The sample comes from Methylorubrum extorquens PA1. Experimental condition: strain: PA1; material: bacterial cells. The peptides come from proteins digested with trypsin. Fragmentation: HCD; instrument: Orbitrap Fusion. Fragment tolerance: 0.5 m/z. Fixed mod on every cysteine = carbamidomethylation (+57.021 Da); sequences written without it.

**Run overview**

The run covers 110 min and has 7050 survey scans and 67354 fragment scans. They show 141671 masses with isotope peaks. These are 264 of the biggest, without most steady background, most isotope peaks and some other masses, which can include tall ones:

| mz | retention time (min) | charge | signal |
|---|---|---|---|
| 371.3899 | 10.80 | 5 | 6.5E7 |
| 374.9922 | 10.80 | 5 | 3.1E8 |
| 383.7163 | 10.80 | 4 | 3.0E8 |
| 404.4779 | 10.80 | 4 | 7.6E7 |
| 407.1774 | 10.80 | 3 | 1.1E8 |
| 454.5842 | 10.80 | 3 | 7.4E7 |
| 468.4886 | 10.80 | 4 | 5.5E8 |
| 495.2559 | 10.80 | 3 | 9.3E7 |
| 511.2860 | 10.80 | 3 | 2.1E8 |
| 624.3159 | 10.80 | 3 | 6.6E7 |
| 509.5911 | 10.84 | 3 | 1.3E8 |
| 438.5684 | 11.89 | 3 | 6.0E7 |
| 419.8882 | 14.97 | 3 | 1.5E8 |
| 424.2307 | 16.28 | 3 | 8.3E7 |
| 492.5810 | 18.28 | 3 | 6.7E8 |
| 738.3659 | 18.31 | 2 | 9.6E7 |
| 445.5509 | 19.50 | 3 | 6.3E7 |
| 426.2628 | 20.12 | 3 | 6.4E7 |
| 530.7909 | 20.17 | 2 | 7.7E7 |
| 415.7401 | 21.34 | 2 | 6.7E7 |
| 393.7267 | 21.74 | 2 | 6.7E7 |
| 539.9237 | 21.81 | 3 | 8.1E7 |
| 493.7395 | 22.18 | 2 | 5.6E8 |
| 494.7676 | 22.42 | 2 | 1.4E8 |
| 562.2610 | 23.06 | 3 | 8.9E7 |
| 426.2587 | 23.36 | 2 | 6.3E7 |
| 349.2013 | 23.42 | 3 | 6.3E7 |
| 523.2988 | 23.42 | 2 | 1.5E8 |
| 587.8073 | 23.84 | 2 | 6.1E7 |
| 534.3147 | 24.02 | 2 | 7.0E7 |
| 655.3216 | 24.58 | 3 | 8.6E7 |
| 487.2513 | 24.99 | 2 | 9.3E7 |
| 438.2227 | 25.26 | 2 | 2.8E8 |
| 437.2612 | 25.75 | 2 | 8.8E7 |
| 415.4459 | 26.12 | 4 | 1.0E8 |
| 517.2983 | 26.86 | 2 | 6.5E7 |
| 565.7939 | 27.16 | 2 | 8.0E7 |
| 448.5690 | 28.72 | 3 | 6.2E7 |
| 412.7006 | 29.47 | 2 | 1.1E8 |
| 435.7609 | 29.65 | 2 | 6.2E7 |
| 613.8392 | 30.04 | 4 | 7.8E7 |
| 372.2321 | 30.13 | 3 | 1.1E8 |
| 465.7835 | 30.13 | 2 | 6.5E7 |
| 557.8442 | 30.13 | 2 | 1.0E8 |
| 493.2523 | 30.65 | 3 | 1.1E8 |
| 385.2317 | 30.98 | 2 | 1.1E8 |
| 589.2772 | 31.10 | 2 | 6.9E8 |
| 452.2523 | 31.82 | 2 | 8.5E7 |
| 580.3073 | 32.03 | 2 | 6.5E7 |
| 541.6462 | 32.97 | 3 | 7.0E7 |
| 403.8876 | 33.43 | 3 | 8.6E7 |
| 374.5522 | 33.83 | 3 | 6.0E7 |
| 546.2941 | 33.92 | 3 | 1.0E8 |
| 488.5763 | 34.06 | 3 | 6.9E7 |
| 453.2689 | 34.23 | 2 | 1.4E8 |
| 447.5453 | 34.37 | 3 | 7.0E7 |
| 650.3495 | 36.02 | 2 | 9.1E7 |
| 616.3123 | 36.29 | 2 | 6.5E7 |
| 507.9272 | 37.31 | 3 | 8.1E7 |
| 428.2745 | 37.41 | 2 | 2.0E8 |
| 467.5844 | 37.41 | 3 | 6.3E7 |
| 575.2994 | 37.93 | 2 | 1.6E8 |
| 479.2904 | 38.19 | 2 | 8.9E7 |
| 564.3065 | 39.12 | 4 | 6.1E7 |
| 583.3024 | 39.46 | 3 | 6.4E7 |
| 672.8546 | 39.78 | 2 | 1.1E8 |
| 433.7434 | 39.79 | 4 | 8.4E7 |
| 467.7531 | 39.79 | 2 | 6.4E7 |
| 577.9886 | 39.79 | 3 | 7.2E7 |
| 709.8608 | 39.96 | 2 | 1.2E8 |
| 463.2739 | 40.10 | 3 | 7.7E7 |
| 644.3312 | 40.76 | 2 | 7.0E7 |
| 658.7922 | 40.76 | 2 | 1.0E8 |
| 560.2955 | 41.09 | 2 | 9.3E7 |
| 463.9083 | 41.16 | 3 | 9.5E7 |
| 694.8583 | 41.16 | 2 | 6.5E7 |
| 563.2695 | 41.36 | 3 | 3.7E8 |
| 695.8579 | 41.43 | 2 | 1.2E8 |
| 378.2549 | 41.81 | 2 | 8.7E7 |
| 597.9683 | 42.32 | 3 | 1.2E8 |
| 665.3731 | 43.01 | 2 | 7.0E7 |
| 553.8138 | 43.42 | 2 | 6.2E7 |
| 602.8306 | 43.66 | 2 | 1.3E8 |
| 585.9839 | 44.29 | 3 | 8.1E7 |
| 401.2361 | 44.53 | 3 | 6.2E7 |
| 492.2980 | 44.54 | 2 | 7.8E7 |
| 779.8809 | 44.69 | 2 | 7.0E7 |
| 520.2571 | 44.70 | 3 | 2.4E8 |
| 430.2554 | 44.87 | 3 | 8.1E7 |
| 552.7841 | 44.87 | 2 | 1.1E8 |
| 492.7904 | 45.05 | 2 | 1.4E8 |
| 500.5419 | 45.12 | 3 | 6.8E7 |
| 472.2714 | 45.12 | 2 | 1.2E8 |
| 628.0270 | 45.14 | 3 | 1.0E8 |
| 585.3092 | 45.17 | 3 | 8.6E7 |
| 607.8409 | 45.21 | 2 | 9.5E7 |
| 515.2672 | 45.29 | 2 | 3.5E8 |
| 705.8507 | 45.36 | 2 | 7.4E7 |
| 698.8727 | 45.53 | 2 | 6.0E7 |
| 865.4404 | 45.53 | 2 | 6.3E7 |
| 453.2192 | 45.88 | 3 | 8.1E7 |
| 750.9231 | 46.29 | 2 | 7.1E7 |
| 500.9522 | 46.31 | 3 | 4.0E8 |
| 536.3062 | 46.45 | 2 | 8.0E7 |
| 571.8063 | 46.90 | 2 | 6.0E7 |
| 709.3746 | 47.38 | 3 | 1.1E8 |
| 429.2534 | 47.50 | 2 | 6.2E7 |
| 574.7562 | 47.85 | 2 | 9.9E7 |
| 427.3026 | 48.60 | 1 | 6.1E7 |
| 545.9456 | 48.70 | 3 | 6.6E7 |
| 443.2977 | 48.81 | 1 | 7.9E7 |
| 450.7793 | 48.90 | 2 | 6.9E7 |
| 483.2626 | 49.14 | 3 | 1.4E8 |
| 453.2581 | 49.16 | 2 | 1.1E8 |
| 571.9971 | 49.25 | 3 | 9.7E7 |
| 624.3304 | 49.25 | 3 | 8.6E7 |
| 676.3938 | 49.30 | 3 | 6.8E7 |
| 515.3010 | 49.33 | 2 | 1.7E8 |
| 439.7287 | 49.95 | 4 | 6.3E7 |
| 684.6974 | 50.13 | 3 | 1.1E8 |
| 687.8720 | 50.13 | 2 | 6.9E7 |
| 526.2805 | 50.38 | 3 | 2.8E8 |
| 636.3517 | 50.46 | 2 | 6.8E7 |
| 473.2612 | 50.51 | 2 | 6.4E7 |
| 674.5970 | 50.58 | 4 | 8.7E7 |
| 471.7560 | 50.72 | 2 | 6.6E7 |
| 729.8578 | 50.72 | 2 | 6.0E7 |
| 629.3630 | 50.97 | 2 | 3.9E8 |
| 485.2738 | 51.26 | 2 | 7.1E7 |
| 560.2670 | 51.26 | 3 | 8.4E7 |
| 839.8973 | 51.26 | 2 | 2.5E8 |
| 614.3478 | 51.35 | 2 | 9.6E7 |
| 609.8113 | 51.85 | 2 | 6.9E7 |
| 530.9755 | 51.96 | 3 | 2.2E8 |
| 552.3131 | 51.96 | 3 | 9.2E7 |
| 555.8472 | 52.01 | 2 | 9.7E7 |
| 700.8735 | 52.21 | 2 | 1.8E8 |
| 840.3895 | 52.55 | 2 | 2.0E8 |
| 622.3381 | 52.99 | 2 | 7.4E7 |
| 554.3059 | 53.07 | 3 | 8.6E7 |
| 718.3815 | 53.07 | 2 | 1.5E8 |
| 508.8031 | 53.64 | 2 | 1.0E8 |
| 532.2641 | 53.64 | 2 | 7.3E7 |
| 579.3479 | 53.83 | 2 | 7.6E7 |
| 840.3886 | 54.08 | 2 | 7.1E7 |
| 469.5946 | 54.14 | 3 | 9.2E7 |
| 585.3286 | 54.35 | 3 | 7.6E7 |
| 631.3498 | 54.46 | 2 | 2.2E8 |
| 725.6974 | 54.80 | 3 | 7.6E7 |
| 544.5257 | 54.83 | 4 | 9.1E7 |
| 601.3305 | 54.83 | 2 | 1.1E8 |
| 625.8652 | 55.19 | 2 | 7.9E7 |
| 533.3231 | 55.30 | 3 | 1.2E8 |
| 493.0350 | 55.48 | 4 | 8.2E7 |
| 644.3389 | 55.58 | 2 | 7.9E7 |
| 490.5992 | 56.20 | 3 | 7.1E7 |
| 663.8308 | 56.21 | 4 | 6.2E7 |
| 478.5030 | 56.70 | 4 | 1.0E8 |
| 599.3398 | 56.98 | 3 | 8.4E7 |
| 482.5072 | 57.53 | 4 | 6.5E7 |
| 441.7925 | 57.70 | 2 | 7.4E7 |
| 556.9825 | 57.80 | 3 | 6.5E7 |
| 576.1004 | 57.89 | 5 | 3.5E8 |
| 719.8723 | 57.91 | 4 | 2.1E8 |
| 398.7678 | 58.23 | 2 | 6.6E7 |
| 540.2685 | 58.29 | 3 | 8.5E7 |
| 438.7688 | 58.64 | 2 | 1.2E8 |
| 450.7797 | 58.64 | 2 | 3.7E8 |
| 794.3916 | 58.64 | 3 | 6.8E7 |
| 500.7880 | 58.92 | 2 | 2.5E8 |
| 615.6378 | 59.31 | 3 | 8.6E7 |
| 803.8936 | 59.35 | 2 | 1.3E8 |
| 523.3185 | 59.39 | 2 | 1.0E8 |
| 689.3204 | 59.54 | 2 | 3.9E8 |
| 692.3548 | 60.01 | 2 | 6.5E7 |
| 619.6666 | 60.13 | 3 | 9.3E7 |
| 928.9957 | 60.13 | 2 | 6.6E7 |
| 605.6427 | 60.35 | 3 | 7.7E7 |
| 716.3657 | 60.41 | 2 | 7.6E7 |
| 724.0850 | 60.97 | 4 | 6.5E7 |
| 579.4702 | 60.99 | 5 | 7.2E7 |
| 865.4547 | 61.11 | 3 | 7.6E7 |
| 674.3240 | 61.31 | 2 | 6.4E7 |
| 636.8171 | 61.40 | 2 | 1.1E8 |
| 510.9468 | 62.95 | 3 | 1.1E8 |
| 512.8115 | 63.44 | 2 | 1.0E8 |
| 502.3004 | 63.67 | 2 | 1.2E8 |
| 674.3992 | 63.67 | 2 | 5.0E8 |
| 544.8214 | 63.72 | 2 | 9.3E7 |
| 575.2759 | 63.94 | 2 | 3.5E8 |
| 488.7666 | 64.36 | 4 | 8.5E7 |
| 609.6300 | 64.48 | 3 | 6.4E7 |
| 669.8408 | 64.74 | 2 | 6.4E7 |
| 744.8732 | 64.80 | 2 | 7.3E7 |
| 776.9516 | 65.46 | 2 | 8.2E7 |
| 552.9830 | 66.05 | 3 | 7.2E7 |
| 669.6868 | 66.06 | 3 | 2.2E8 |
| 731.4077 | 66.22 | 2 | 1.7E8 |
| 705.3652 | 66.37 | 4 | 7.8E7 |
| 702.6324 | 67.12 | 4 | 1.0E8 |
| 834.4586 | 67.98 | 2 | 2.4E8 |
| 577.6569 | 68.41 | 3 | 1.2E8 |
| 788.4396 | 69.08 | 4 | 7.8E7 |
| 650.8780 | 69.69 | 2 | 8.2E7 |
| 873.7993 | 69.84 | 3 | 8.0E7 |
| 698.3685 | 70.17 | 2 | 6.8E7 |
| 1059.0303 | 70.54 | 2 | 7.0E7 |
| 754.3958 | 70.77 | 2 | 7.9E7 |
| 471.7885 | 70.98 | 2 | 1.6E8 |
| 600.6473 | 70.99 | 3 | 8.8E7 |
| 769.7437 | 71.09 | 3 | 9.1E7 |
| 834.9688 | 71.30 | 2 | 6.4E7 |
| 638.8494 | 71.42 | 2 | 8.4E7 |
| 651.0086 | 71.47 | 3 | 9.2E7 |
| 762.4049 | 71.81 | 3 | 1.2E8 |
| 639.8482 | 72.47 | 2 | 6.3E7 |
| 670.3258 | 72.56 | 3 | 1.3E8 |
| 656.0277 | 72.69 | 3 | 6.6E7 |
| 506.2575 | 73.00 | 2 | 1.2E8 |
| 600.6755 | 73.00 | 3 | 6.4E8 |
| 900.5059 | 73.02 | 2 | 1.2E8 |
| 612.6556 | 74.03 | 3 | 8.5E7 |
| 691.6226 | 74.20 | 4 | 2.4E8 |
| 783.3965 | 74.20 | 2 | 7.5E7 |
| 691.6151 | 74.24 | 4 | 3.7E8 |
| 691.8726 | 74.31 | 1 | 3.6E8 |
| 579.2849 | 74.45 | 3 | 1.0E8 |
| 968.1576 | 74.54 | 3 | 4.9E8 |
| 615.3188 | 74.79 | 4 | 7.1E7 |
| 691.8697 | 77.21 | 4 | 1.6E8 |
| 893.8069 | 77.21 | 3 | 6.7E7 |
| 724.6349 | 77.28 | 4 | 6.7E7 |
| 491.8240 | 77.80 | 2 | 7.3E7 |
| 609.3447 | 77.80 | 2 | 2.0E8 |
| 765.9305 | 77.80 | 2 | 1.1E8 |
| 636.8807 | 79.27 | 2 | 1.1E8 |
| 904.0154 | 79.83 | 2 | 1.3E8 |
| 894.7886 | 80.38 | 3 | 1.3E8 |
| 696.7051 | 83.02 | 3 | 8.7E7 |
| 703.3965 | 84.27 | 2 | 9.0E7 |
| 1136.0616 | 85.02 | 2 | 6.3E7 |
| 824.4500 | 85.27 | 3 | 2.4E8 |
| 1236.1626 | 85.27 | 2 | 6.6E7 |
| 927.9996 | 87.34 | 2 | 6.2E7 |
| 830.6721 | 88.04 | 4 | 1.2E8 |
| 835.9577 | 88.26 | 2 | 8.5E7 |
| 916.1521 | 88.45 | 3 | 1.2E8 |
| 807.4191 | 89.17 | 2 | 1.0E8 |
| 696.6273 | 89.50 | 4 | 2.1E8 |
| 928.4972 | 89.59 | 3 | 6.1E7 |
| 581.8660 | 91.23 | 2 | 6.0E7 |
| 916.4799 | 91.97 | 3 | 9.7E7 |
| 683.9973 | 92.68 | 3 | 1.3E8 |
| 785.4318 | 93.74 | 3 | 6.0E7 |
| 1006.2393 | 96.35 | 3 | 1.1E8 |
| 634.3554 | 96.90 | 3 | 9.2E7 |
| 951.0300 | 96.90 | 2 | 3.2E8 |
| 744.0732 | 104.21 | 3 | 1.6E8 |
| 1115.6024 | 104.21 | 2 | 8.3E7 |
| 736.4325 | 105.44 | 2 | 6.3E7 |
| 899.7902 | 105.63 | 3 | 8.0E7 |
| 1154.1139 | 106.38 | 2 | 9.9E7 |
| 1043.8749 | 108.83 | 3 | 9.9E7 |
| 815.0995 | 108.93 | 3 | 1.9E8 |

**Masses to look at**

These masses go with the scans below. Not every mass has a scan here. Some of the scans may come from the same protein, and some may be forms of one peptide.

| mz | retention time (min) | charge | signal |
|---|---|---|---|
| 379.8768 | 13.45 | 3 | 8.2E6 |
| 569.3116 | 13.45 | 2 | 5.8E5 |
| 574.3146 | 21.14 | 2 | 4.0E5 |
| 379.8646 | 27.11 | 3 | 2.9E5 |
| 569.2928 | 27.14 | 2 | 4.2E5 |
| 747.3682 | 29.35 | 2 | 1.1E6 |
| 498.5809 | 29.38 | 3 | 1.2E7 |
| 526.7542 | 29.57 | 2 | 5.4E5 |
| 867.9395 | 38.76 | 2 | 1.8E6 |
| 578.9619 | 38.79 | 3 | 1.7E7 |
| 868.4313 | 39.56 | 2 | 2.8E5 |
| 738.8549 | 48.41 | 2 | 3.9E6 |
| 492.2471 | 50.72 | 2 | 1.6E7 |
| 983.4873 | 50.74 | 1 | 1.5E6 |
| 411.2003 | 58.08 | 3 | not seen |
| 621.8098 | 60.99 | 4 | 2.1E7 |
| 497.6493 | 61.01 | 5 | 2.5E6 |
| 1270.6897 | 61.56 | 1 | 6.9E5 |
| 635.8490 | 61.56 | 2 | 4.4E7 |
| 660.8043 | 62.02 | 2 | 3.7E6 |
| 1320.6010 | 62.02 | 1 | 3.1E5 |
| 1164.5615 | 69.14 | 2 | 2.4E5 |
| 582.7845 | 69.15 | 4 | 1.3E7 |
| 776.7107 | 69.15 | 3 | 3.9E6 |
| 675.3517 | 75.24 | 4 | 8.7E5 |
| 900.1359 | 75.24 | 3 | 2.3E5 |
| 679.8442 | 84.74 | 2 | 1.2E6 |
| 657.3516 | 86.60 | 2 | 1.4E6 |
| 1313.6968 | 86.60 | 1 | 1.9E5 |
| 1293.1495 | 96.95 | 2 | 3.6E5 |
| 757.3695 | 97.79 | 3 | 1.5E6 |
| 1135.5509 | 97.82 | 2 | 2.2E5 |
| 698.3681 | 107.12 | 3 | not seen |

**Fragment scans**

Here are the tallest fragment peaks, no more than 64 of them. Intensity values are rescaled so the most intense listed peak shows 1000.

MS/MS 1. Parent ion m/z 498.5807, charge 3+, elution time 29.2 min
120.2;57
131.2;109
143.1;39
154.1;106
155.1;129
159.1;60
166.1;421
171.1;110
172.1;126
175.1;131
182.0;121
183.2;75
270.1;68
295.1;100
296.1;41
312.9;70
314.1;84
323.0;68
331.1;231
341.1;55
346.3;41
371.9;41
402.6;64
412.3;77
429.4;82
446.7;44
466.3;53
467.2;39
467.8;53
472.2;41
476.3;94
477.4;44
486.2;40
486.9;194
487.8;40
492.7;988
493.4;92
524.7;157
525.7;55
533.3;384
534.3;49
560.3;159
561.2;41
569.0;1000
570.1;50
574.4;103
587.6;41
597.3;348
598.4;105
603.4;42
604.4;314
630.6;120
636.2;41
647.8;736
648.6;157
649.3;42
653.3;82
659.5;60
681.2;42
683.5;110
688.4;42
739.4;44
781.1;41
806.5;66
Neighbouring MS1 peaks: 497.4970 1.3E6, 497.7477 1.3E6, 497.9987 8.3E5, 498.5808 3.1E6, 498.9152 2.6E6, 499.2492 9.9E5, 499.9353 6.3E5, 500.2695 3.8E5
Leading candidate: QASAANQFVMDRR
Reliability: near certain, 99%
Not ruled out: none
Fragment assignments: immonium F at 120.2; y2^2 at 166.1; a2 at 172.1; y1 at 175.1; b2-H2O at 182.0; b3-NH3 at 270.1; y2-NH3 at 314.1; y2 at 331.1; b4-NH3 at 341.1; b5 or y3-NH3 at 429.4; y7^2 at 476.3; precursor-H2O^3 at 492.7; y8^2 at 533.3; y9^2 at 569.0; y10^2 at 604.4; y11^2 at 647.8; b7-H2O at 653.3; y12^2 at 683.5

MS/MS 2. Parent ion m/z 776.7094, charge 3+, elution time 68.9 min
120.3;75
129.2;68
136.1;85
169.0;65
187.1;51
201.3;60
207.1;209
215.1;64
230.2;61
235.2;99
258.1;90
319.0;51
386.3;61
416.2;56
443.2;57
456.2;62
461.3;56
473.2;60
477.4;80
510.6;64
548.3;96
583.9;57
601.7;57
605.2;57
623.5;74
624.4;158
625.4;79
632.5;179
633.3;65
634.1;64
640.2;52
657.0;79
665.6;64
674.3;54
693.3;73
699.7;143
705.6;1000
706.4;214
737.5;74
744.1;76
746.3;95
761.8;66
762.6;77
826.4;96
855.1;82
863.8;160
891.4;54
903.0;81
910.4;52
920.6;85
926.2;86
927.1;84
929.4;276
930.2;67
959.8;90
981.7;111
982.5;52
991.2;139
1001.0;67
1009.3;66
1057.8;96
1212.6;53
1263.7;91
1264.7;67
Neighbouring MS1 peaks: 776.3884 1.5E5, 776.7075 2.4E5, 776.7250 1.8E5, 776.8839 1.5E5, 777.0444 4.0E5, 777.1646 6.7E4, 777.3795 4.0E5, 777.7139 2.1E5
Leading candidate: VDPCMSEVFPWDKIPAAHTK
Reliability: near certain, 99%
Not ruled out: none
Fragment assignments: y1-H2O at 129.2; a2 at 187.1; b2 at 215.1; y2-H2O at 230.2; y4 at 456.2; y10^2 at 583.9; y6 at 624.4; y6 iso1 at 625.4; y11^2 at 632.5; y18^3 or y12^2 at 705.6; y7 at 737.5; y15^2 at 863.8; y16^2 at 929.4; y18^2 at 1057.8; y11 at 1263.7; y11 iso1 at 1264.7

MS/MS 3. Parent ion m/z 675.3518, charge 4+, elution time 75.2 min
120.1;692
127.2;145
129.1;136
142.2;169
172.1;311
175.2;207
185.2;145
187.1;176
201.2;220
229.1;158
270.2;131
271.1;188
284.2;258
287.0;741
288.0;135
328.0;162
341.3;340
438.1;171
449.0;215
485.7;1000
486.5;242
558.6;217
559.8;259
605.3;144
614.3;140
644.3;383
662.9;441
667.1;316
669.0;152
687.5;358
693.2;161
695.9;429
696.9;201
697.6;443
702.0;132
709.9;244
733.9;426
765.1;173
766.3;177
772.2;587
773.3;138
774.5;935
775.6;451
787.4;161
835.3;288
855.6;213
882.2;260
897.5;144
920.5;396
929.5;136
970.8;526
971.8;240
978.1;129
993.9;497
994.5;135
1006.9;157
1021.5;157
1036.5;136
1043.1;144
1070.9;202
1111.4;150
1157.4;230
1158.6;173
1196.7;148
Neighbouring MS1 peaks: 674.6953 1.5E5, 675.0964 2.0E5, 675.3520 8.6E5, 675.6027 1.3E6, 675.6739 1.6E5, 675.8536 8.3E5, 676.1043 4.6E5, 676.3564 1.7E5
Leading candidate: GNDVDIVFEHPGEATFPVSTLVAKR
Reliability: near certain, 99%
Not ruled out: none
Fragment assignments: immonium F at 120.1; b2 at 172.1; y1 at 175.2; b3-NH3 at 270.2; b3 at 287.0; y9^2 at 485.7; b6 at 614.3; y18^3 at 662.9; y6 at 687.5; y19^3 at 695.9; y13^2 at 709.9; y21^3 at 772.2; y7 at 774.5; y7 iso1 at 775.6; y15^2 at 787.4; y16^2 or y8-H2O at 855.6; y9 at 970.8; y9 iso1 at 971.8; y18^2 at 993.9; b19^2 at 1006.9; y19^2 at 1043.1; y21^2 at 1157.4

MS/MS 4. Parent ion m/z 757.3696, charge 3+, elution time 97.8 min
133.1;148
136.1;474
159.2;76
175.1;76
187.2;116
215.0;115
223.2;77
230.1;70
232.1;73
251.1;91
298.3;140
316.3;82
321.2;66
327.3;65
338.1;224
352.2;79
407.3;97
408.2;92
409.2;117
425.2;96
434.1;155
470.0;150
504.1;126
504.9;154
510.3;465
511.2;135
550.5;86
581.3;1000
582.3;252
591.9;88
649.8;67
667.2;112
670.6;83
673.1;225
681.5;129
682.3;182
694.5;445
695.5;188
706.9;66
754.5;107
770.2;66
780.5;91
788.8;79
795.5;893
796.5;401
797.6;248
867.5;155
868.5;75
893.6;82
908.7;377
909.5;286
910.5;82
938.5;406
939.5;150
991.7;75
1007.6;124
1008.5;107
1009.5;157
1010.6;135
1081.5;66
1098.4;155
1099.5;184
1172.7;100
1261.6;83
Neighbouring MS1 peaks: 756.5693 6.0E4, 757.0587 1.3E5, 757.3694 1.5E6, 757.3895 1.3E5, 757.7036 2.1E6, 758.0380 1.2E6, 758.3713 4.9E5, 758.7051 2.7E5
Leading candidate: HLTWEEAACYTLTLATAYR
Reliability: near certain, 99%
Not ruled out: none
Fragment assignments: immonium Y at 136.1; immonium W at 159.2; y1 at 175.1; a2 at 223.2; b2 at 251.1; y2-NH3 at 321.2; y2 at 338.1; b3 at 352.2; y3 at 409.2; b8^2 at 470.0; y4 at 510.3; y4 iso1 at 511.2; y5 at 581.3; y5 iso1 at 582.3; b5 or y11^2 at 667.2; b11-H2O^2 at 673.1; b11^2 at 682.3; y6 at 694.5; y6 iso1 at 695.5; b13^2 at 788.8; y7 at 795.5; b7 at 867.5; b7 iso1 at 868.5; y8 at 908.7; b8 at 938.5; b8 iso1 at 939.5; y9-H2O at 991.7; y9 at 1009.5; b9 at 1098.4; y10 at 1172.7; b10 at 1261.6

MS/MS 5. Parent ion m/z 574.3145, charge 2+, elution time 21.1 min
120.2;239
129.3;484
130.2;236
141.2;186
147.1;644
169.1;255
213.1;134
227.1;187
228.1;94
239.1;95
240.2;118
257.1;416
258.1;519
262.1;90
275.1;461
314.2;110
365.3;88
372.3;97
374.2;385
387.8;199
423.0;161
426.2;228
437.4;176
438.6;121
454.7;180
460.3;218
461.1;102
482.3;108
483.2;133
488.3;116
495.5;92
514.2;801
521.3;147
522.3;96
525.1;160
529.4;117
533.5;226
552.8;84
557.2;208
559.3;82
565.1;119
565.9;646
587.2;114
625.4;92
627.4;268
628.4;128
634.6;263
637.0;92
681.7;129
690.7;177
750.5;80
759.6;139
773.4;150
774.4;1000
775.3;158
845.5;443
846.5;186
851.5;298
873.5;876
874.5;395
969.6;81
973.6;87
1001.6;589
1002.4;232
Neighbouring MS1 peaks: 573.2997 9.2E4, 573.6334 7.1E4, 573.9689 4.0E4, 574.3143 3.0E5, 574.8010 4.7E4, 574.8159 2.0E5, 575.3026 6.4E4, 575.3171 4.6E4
Leading candidate: unassigned

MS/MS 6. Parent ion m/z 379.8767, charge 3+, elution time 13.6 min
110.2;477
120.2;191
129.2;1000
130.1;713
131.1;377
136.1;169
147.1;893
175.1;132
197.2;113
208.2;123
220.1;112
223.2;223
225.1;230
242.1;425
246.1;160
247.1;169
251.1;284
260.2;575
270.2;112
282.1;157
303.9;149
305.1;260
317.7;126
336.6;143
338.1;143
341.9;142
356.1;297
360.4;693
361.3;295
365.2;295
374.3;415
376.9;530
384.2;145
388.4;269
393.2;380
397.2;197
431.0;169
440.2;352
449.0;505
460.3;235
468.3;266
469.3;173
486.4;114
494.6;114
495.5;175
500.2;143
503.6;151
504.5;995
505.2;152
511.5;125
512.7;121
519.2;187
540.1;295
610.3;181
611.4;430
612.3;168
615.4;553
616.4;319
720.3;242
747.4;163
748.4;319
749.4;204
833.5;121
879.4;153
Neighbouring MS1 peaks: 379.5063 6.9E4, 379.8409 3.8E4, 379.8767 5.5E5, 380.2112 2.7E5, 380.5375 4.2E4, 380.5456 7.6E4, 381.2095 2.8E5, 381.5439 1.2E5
Leading candidate: IQGSHFAHLK
Reliability: near certain, 99%
Not ruled out: none
Fragment assignments: immonium H at 110.2; immonium F at 120.2; y1-H2O at 129.2; y1 at 147.1; b2-NH3 at 225.1; b2 at 242.1; y2 at 260.2; precursor-H2O^3 at 374.3; y6^2 at 376.9; y3 at 397.2; b8^2 at 440.2; y8^2 at 449.0; y4 at 468.3; b5-H2O at 505.2; y5 at 615.4

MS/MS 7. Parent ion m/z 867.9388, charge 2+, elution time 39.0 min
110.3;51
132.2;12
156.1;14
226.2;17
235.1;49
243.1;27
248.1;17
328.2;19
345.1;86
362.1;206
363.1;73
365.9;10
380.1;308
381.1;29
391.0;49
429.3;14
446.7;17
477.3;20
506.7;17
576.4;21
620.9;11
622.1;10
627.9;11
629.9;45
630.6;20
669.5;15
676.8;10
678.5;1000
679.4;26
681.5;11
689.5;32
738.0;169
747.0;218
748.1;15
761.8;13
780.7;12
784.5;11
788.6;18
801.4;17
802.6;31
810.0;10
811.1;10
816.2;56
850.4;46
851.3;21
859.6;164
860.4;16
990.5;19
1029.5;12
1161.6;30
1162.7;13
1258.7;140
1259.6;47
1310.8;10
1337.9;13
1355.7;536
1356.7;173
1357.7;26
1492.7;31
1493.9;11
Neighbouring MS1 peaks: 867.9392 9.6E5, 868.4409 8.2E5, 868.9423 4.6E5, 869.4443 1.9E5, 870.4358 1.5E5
Leading candidate: NQHPPGNMAVLVNSTR
Reliability: near certain, 99%
Not ruled out: none
Fragment assignments: immonium H at 110.3; b2 at 243.1; y3-H2O at 345.1; b3-H2O at 362.1; b3 at 380.1; b3 iso1 at 381.1; y5 at 576.4; y13^2 at 678.5; y6 at 689.5; y14-H2O^2 at 738.0; y14^2 at 747.0; y11 at 1161.6; y11 iso1 at 1162.7; y12 or b12 at 1258.7; y13 at 1355.7; y13 iso1 at 1356.7; y14 at 1492.7; y14 iso1 at 1493.9

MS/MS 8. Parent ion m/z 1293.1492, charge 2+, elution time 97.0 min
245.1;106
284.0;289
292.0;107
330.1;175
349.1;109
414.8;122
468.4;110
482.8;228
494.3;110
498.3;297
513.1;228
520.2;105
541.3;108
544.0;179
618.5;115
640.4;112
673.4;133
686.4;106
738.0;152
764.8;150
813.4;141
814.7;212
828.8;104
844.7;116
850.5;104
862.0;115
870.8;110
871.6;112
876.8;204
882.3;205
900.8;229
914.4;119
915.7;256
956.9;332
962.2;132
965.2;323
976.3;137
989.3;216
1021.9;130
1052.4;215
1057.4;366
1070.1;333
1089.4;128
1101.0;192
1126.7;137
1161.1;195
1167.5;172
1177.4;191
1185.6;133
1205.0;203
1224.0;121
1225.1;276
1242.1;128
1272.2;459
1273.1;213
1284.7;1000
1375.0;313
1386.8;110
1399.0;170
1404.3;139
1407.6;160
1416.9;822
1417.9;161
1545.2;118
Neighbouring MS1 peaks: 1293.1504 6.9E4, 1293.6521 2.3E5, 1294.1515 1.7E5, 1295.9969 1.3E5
Leading candidate: not identified

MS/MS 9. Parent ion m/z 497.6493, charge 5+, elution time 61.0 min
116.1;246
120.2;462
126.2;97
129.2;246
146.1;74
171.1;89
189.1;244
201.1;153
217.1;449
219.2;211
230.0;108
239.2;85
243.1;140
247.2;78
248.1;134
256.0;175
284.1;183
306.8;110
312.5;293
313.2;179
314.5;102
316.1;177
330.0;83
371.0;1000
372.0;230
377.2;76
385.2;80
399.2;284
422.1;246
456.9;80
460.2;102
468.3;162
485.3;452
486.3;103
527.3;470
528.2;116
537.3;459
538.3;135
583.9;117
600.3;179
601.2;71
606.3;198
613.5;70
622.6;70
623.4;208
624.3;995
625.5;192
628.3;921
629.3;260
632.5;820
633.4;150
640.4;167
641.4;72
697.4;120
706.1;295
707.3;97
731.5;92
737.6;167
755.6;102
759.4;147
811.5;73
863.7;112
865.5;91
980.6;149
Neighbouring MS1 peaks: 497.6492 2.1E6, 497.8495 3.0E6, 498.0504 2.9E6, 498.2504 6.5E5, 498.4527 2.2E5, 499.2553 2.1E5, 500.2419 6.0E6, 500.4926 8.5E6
Compared with scan 2, this peptide measures about 156.10 Da heavier. Shared peaks include scan 2's y6, y7, y10^2, y11^2 and y15^2. Shifted by that mass: that scan's b2 to 371.0 (b3 here).
Leading candidate: RVDPCMSEVFPWDKIPAAHTK
Reliability: near certain, 99%
Not ruled out: none
Fragment assignments: immonium F at 120.2; b2-NH3 at 239.2; y2 at 248.1; b2 at 256.0; b3 at 371.0; b3 iso1 at 372.0; y3 at 385.2; b4 at 468.3; y5 at 527.3; y5 iso1 at 528.2; y10^2 at 583.9; a5 at 600.3; y6-H2O at 606.3; y6 at 624.3; y6 iso1 at 625.5; b5 at 628.3; b5 iso1 at 629.3; y11^2 at 632.5; y12^2 at 706.1; y7 at 737.6; y13^2 at 755.6; b6 at 759.4; y15^2 at 863.7; y8 at 865.5; y9 at 980.6

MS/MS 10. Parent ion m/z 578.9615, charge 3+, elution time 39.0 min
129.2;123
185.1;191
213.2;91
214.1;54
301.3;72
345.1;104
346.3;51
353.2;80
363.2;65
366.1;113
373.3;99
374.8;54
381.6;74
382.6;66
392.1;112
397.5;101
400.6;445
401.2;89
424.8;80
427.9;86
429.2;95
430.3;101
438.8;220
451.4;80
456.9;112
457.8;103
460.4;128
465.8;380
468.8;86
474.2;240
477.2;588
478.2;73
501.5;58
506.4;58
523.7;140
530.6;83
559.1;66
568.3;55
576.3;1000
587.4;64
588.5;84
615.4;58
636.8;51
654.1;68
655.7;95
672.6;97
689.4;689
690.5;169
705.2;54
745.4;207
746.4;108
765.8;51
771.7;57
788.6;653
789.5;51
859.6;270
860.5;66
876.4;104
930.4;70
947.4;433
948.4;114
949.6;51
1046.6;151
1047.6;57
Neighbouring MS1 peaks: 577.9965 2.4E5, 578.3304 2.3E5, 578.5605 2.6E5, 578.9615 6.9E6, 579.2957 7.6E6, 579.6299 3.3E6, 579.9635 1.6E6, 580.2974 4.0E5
Leading candidate: NQHPPGNMAVLVNSTR
Reliability: near certain, 99%
Not ruled out: none
Fragment assignments: y3-H2O or y6^2 at 345.1; y3 at 363.2; b7^2 at 373.3; b8^2 at 438.8; b9^2 at 474.2; b4 or y4 at 477.2; b10^2 at 523.7; y5 at 576.3; y6 at 689.4; y6 iso1 at 690.5; b7 at 745.4; b7 iso1 at 746.4; y7 at 788.6; y7 iso1 at 789.5; y8 at 859.6; y8 iso1 at 860.5; b8 at 876.4; b9-NH3 at 930.4; b9 at 947.4; b9 iso1 at 948.4; b10 at 1046.6; b10 iso1 at 1047.6

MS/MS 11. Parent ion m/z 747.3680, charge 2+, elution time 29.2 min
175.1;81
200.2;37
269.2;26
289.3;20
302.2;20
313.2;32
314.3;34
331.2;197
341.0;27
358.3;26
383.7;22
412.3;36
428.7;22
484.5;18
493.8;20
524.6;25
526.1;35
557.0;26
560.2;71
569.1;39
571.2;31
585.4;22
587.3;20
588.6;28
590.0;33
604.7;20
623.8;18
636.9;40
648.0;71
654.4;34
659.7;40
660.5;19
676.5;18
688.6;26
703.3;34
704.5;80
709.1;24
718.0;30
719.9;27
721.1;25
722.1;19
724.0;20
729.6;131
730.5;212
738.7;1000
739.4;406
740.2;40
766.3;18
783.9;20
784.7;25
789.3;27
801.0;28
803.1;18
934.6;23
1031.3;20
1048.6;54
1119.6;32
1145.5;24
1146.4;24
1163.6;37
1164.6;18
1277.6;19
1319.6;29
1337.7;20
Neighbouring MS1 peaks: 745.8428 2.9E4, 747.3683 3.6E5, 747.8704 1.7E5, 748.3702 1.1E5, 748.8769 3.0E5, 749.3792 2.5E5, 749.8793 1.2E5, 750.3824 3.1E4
The same neutral mass as scan 1, at another charge and at about the same time. Shared peaks include that scan's y1, y2 and y11^2.
Leading candidate: QASAANQFVMDRR
Reliability: near certain, 99%
Not ruled out: none
Fragment assignments: y1 at 175.1; b2 at 200.2; b3-H2O at 269.2; y2-H2O at 313.2; y2-NH3 at 314.3; y2 at 331.2; b4 at 358.3; y11^2 at 648.0; b7-NH3 at 654.4; y5 at 676.5; precursor-H2O^2 at 738.7; y7-NH3 at 934.6; y9-NH3 at 1119.6; b11-H2O at 1145.5; b11 at 1163.6; b11 iso1 at 1164.6; y11-NH3 at 1277.6; b12 at 1319.6

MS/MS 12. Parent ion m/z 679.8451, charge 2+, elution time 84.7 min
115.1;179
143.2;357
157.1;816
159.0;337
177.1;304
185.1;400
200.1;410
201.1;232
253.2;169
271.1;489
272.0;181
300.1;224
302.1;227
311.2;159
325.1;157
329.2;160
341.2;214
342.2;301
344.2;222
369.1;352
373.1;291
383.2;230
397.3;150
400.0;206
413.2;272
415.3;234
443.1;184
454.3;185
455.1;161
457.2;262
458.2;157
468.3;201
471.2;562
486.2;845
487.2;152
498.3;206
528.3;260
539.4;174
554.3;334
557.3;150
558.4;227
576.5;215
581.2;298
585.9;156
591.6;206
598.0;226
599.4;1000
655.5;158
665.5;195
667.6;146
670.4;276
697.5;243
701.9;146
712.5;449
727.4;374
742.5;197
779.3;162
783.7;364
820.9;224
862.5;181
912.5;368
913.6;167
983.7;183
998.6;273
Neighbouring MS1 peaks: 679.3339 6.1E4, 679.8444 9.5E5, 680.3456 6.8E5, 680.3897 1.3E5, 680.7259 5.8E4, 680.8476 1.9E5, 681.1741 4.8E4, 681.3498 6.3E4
Leading candidate: AIDDALLAEAQAAS
Reliability: near certain, 99%
Not ruled out: none
Fragment assignments: a2 at 157.1; y2 at 177.1; b2 at 185.1; b3 at 300.1; b4-H2O at 397.3; b4 at 415.3; b5-H2O at 468.3; b5 at 486.2; b5 iso1 at 487.2; b6 at 599.4; b7 at 712.5; b9 at 912.5; b9 iso1 at 913.6; b10 at 983.7

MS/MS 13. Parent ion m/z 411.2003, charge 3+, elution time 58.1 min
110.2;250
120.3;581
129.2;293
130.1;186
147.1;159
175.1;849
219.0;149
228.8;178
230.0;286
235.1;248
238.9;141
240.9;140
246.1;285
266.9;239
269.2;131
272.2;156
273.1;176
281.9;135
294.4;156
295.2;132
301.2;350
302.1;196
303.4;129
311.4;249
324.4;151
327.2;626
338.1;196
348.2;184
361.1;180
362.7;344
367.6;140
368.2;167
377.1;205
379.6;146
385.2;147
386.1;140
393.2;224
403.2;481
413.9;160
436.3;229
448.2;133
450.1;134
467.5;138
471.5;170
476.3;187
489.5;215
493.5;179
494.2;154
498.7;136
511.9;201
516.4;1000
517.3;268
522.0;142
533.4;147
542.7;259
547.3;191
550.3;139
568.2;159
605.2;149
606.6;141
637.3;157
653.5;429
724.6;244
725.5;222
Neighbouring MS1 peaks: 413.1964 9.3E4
Leading candidate: MNDFAHLLDR
Reliability: near certain, 99%
Not ruled out: none
Fragment assignments: immonium H at 110.2; immonium F at 120.3; y1 at 175.1; b2 at 246.1; y5^2 at 327.2; b3 at 361.1; y6^2 at 362.7; y3 at 403.2; y7^2 at 436.3; y4 at 516.4; y4 iso1 at 517.3; y5 at 653.5; y6 at 724.6

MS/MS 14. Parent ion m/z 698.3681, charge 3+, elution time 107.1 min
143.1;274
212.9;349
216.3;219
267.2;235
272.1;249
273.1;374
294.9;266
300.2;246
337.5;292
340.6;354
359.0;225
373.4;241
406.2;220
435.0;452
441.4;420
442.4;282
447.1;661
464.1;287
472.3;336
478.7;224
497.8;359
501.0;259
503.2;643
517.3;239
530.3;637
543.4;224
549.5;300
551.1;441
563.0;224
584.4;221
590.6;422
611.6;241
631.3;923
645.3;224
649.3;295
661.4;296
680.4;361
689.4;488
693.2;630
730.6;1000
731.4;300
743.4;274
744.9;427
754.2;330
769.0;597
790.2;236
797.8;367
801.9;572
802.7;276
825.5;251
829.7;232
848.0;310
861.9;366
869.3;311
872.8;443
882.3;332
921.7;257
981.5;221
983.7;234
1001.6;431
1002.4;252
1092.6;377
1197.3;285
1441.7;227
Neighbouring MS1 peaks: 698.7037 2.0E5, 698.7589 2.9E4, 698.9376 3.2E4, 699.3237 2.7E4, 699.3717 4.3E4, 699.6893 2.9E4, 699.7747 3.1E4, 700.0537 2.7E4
Leading candidate: WLFFCAGPLEAAVTNGVLK
Reliability: near certain, 99%
Not ruled out: none
Fragment assignments: a2 at 272.1; b2 at 300.2; y5 at 530.3; b10^2 at 611.6; y6 at 631.3; y7 at 730.6; y7 iso1 at 731.4; b5 at 754.2; b6 at 825.5; y9 at 872.8; b7 at 882.3; y10-H2O at 983.7; y10 at 1001.6; b9 at 1092.6

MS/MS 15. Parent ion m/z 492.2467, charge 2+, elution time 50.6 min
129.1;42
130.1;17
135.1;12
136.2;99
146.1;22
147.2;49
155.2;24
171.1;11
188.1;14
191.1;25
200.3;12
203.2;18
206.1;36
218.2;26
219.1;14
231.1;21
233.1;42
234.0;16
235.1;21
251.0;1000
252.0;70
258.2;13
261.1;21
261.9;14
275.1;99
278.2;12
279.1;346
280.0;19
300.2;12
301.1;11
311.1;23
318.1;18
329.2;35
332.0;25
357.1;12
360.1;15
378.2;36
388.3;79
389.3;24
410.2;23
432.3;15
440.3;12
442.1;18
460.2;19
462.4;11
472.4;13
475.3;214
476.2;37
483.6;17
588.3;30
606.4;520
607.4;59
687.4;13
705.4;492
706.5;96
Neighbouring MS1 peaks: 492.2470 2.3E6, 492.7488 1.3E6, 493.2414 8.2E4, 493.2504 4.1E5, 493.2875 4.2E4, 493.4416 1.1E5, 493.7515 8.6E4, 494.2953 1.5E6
Leading candidate: DYVMSLGAK
Reliability: near certain, 99%
Not ruled out: none
Fragment assignments: y1-H2O at 129.1; immonium Y at 136.2; y1 at 147.2; y2 at 218.2; a2 at 251.0; b2-H2O at 261.1; y3 at 275.1; b2 at 279.1; b3 at 378.2; y4 at 388.3; y4 iso1 at 389.3; y5 at 475.3; y5 iso1 at 476.2; y6-H2O at 588.3; y6 at 606.4; y6 iso1 at 607.4; y7 at 705.4; y7 iso1 at 706.5

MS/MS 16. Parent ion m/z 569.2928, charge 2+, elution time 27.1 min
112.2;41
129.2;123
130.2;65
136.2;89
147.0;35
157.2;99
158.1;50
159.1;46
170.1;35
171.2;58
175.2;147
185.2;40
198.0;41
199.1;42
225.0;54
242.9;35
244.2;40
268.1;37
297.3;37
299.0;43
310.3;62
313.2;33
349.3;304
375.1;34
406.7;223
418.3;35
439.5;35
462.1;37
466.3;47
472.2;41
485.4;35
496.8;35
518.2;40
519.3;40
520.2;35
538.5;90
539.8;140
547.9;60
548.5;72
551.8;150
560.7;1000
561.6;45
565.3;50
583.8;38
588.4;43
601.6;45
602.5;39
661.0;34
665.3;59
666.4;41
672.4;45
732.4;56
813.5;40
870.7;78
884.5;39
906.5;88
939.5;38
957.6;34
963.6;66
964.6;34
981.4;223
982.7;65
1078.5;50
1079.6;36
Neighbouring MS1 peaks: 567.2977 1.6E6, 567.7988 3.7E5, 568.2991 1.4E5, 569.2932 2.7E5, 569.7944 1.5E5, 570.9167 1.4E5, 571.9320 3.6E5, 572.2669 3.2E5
Leading candidate: RPAFEAYAGR
Reliability: near certain, 99%
Not ruled out: none
Fragment assignments: a1 at 129.2; immonium Y at 136.2; y1-H2O at 157.2; y1 at 175.2; a3 at 297.3; y4 at 466.3; precursor-H2O^2 at 560.7; b6 at 672.4; y7 at 813.5; y8 at 884.5; b8 at 906.5; y9 at 981.4

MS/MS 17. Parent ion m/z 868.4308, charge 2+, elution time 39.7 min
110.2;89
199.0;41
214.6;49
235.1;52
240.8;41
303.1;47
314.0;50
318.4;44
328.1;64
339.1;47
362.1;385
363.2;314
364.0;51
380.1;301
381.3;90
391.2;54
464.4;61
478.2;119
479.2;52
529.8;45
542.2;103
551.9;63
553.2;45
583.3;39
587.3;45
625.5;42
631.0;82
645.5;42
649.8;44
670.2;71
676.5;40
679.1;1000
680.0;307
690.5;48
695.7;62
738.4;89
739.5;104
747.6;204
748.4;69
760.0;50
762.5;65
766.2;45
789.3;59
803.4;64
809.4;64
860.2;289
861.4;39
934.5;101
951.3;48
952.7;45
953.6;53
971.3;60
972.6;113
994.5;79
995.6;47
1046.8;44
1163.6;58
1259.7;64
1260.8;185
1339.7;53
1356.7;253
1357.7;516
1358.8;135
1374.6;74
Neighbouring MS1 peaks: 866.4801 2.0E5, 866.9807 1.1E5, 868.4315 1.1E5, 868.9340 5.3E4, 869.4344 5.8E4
Leading candidate: NQHPPGNMAVLVN(deam)STR
Reliability: very likely, 85%
Not ruled out: none
Fragment assignments: immonium H at 110.2; b3-H2O at 362.1; b3 at 380.1; b3 iso1 at 381.3; y4 at 478.2; y4 iso1 at 479.2; y13^2 at 679.1; y6 at 690.5; y14-H2O^2 at 738.4; y14^2 at 747.6; y7 at 789.3; y12 at 1259.7; y13-NH3 at 1339.7; y13 at 1356.7

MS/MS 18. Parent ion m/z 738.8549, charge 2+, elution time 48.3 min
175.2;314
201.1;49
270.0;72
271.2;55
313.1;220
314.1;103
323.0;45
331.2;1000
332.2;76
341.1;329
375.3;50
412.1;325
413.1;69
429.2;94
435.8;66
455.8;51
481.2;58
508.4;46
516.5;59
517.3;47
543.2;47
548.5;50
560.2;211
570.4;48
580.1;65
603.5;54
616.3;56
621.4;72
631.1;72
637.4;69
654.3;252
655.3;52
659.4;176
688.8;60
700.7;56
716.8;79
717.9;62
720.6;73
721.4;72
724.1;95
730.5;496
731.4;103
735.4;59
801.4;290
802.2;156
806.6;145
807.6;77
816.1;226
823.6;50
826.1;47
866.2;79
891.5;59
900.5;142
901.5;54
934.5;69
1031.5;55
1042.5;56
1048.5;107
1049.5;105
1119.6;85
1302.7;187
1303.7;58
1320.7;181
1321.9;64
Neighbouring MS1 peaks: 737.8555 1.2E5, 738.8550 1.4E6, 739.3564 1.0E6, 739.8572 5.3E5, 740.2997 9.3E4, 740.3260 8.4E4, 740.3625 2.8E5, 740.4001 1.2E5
Relative to scan 11, this peptide measures about 17.03 Da lighter. Recurring here: that scan's y1 and y2. Shifted by that mass: scan 11's b4 to 341.1, b12 to 1302.7.
Leading candidate: (pyro)-QASAANQFVMDRR
Reliability: near certain, 99%
Not ruled out: none
Fragment assignments: y1 at 175.2; b3 at 270.0; a4 or y2-H2O at 313.1; y2 at 331.2; b4 at 341.1; b5 at 412.1; b5 iso1 at 413.1; y3-NH3 at 429.2; b6-H2O at 508.4; y4-NH3 or y9-H2O^2 at 560.2; b7-NH3 at 637.4; b7 at 654.3; b7 iso1 at 655.3; y5-NH3 at 659.4; b8 at 801.4; b8 iso1 at 802.2; y6-NH3 at 806.6; y6-NH3 iso1 at 807.6; y6 at 823.6; b9 at 900.5; b9 iso1 at 901.5; y7-NH3 at 934.5; b10 at 1031.5; y8-NH3 at 1048.5; y9-NH3 at 1119.6; b12 at 1302.7; b12 iso1 at 1303.7

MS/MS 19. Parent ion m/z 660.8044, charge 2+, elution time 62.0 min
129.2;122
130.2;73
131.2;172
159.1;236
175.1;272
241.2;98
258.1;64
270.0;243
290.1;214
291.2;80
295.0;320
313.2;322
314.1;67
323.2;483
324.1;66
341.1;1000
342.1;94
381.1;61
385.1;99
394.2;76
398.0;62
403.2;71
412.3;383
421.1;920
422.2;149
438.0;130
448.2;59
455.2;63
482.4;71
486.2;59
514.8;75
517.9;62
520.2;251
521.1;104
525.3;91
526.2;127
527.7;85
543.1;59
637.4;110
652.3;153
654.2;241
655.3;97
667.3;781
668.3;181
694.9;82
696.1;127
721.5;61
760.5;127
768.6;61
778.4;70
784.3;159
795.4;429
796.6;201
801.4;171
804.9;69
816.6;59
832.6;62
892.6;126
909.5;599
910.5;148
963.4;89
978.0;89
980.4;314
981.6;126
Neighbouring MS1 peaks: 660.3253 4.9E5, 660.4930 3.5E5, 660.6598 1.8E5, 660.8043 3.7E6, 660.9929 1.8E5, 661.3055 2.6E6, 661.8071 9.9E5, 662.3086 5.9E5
Relative to scan 18, the neutral mass is about 156.10 Da lighter. Recurring here: that scan's b3, b4, b5, b7, b8 and y1. Moved by the same mass: that scan's y6 to 667.3 (y5 here).
Leading candidate: (pyro)-QASAANQFVMDR
Reliability: near certain, 99%
Not ruled out: none
Fragment assignments: y1 at 175.1; b3 at 270.0; y2 at 290.1; a4 at 313.2; b4-H2O at 323.2; b4 at 341.1; b5-H2O at 394.2; y3-H2O at 403.2; b5 at 412.3; y3 at 421.1; y3 iso1 at 422.2; y7^2 at 455.2; y4 at 520.2; y4 iso1 at 521.1; b6 at 526.2; b7 at 654.2; b7 iso1 at 655.3; y5 at 667.3; y5 iso1 at 668.3; y6-NH3 at 778.4; b8-NH3 at 784.3; y6 at 795.4; b8 at 801.4; y7 at 909.5; y7 iso1 at 910.5; y8-NH3 at 963.4; y8 at 980.4; y8 iso1 at 981.6

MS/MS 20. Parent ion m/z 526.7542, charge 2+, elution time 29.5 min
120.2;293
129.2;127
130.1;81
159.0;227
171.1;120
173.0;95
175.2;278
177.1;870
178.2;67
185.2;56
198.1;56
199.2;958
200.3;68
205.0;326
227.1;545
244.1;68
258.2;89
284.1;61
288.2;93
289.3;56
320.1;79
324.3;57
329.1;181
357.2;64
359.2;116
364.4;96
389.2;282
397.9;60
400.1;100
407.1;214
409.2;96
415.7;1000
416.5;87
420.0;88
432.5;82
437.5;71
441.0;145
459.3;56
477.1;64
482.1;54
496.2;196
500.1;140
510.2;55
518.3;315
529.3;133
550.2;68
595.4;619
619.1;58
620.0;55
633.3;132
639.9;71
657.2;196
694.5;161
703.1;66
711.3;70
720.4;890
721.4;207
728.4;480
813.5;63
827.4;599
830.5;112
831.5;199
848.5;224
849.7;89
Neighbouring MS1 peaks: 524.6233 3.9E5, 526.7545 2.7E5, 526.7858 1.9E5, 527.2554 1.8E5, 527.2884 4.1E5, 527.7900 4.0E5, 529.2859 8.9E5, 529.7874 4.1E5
Leading candidate: GFQSDETLR
Reliability: near certain, 99%
Not ruled out: none
Fragment assignments: immonium F at 120.2; y1 at 175.2; a2 at 177.1; b2 at 205.0; y2 at 288.2; y3 at 389.2; y4 at 518.3; y5 at 633.3; y6 at 720.4; y6 iso1 at 721.4; y7 at 848.5

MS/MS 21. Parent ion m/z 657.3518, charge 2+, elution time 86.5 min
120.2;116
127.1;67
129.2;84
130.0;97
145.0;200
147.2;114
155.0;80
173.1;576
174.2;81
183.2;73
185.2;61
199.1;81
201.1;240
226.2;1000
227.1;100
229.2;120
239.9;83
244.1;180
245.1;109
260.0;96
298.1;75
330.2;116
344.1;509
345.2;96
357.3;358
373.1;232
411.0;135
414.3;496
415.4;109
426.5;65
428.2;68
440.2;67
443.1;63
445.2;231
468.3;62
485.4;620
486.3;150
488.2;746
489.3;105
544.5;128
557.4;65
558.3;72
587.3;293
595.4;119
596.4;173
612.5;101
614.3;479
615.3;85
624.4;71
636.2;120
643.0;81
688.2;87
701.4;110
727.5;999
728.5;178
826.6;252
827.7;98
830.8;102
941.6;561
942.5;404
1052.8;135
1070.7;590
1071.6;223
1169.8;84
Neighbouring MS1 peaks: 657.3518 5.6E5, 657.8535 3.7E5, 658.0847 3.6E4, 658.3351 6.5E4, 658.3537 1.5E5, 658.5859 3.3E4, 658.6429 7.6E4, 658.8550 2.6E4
Leading candidate: (carb)-TVEDVIEAGPLK
Reliability: very likely, 90%
Not ruled out: none
Fragment assignments: y1-H2O at 129.2; y1-NH3 at 130.0; b1 at 145.0; y1 at 147.2; b2-H2O at 226.2; b2 at 244.1; y3 at 357.3; b3 at 373.1; y4 at 414.3; y4 iso1 at 415.4; y5-NH3 at 468.3; y5 at 485.4; y5 iso1 at 486.3; b4 at 488.2; b4 iso1 at 489.3; b5 at 587.3; y6 at 614.3; y6 iso1 at 615.3; y7 at 727.5; y7 iso1 at 728.5; y8 at 826.6; y8 iso1 at 827.7; y9 at 941.6; y9 iso1 at 942.5; y10 at 1070.7; y10 iso1 at 1071.6; y11 at 1169.8

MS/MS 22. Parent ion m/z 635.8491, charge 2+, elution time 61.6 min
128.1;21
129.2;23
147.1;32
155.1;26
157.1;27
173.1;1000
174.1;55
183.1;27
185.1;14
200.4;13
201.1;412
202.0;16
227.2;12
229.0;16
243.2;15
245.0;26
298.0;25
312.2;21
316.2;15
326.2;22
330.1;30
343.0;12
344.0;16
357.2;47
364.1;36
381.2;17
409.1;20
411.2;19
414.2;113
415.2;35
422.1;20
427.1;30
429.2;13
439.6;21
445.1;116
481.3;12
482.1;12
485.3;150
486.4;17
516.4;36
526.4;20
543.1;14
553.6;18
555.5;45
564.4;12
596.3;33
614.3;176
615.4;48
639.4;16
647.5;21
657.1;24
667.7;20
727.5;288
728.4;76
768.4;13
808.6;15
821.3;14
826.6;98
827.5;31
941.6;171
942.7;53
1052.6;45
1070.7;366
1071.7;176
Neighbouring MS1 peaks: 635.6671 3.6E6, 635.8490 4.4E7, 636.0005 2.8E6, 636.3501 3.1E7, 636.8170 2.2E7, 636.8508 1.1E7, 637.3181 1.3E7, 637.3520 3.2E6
Compared with scan 21, this peptide measures about 43.01 Da lighter. Shared peaks include that scan's y3, y4, y5, y6, y7, y8, y9 and y10. Moved by the same mass: scan 21's b2 to 201.1, b3 to 330.1, b4 to 445.1.
Leading candidate: TVEDVIEAGPLK
Reliability: near certain, 99%
Not ruled out: none
Fragment assignments: y1-H2O at 129.2; y1 at 147.1; a2 at 173.1; b2-H2O at 183.1; b2 at 201.1; b3-H2O at 312.2; b3 at 330.1; y3 at 357.2; y4 at 414.2; y4 iso1 at 415.2; b4-H2O at 427.1; b4 at 445.1; y5 at 485.3; y5 iso1 at 486.4; a5 at 516.4; y6-H2O at 596.3; y6 at 614.3; y6 iso1 at 615.4; y7 at 727.5; y7 iso1 at 728.4; y8 at 826.6; y8 iso1 at 827.5; y9 at 941.6; y9 iso1 at 942.7; y10-H2O at 1052.6; y10 at 1070.7; y10 iso1 at 1071.7

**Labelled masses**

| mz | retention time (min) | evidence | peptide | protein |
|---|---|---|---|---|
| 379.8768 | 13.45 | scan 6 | IQGSHFAHLK | adhA |
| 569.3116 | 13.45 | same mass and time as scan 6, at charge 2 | IQGSHFAHLK | adhA |
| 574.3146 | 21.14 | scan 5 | not assigned | - |
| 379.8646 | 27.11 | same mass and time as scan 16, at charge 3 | RPAFEAYAGR | Glutathione S-transferase (A0A1S1P8V9) |
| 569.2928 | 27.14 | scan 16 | RPAFEAYAGR | Glutathione S-transferase (A0A1S1P8V9) |
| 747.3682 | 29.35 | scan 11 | QASAANQFVMDRR | adhA |
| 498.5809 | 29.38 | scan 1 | QASAANQFVMDRR | adhA |
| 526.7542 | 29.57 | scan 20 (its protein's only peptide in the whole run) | GFQSDETLR | Serine/threonine protein kinase (A0AAX3WKK9) (rests on one peptide) |
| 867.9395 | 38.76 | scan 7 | NQHPPGNMAVLVNSTR | adhA |
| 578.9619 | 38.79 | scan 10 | NQHPPGNMAVLVNSTR | adhA |
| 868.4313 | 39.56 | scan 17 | NQHPPGNMAVLVN(deam)STR | adhA |
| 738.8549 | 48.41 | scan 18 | (pyro)-QASAANQFVMDRR | adhA |
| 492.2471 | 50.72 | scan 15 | DYVMSLGAK | adhA |
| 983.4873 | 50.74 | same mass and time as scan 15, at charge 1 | DYVMSLGAK | adhA |
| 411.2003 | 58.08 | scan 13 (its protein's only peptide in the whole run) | MNDFAHLLDR | DNA ligase (ATP) (A0AAX3WBU9) (rests on one peptide) |
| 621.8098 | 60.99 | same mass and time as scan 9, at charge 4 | RVDPCMSEVFPWDKIPAAHTK | adhA |
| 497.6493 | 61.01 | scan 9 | RVDPCMSEVFPWDKIPAAHTK | adhA |
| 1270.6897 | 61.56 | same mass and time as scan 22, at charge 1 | TVEDVIEAGPLK | adhA |
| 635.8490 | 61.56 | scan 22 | TVEDVIEAGPLK | adhA |
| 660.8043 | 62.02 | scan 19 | (pyro)-QASAANQFVMDR | adhA |
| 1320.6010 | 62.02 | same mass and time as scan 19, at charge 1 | (pyro)-QASAANQFVMDR | adhA |
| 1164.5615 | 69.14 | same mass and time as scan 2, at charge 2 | VDPCMSEVFPWDKIPAAHTK | adhA |
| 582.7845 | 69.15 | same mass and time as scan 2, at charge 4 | VDPCMSEVFPWDKIPAAHTK | adhA |
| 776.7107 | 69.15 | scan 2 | VDPCMSEVFPWDKIPAAHTK | adhA |
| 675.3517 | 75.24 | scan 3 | GNDVDIVFEHPGEATFPVSTLVAKR | adhA |
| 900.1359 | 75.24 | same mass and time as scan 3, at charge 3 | GNDVDIVFEHPGEATFPVSTLVAKR | adhA |
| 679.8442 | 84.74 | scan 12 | AIDDALLAEAQAAS | Glutathione S-transferase (A0A1S1P8V9) |
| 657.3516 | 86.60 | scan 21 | (carb)-TVEDVIEAGPLK | adhA |
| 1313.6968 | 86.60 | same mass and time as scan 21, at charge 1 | (carb)-TVEDVIEAGPLK | adhA |
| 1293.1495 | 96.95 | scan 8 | not assigned | - |
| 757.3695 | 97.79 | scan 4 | HLTWEEAACYTLTLATAYR | adhA |
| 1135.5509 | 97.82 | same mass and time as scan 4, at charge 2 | HLTWEEAACYTLTLATAYR | adhA |
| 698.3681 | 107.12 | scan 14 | WLFFCAGPLEAAVTNGVLK | Glutathione S-transferase (A0A1S1P8V9) |

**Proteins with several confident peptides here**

- Scans 1, 2, 3, 4, 6, 7, 9, 10, 11, 15, 17, 18, 19, 21 and 22: 10 peptides of Alcohol dehydrogenase (adhA, Q49134, Methylorubrum extorquens). These scans cover residues 180-198, 249-257, 300-324, 353-395, 399-414 and 419-430 of its 432 residues.
- Scans 12, 14 and 16: 3 peptides of Glutathione S-transferase (BK022_04135, A0A1S1P8V9, Methylorubrum extorquens). These scans cover residues 98-116, 179-188 and 200-213 of its 213 residues.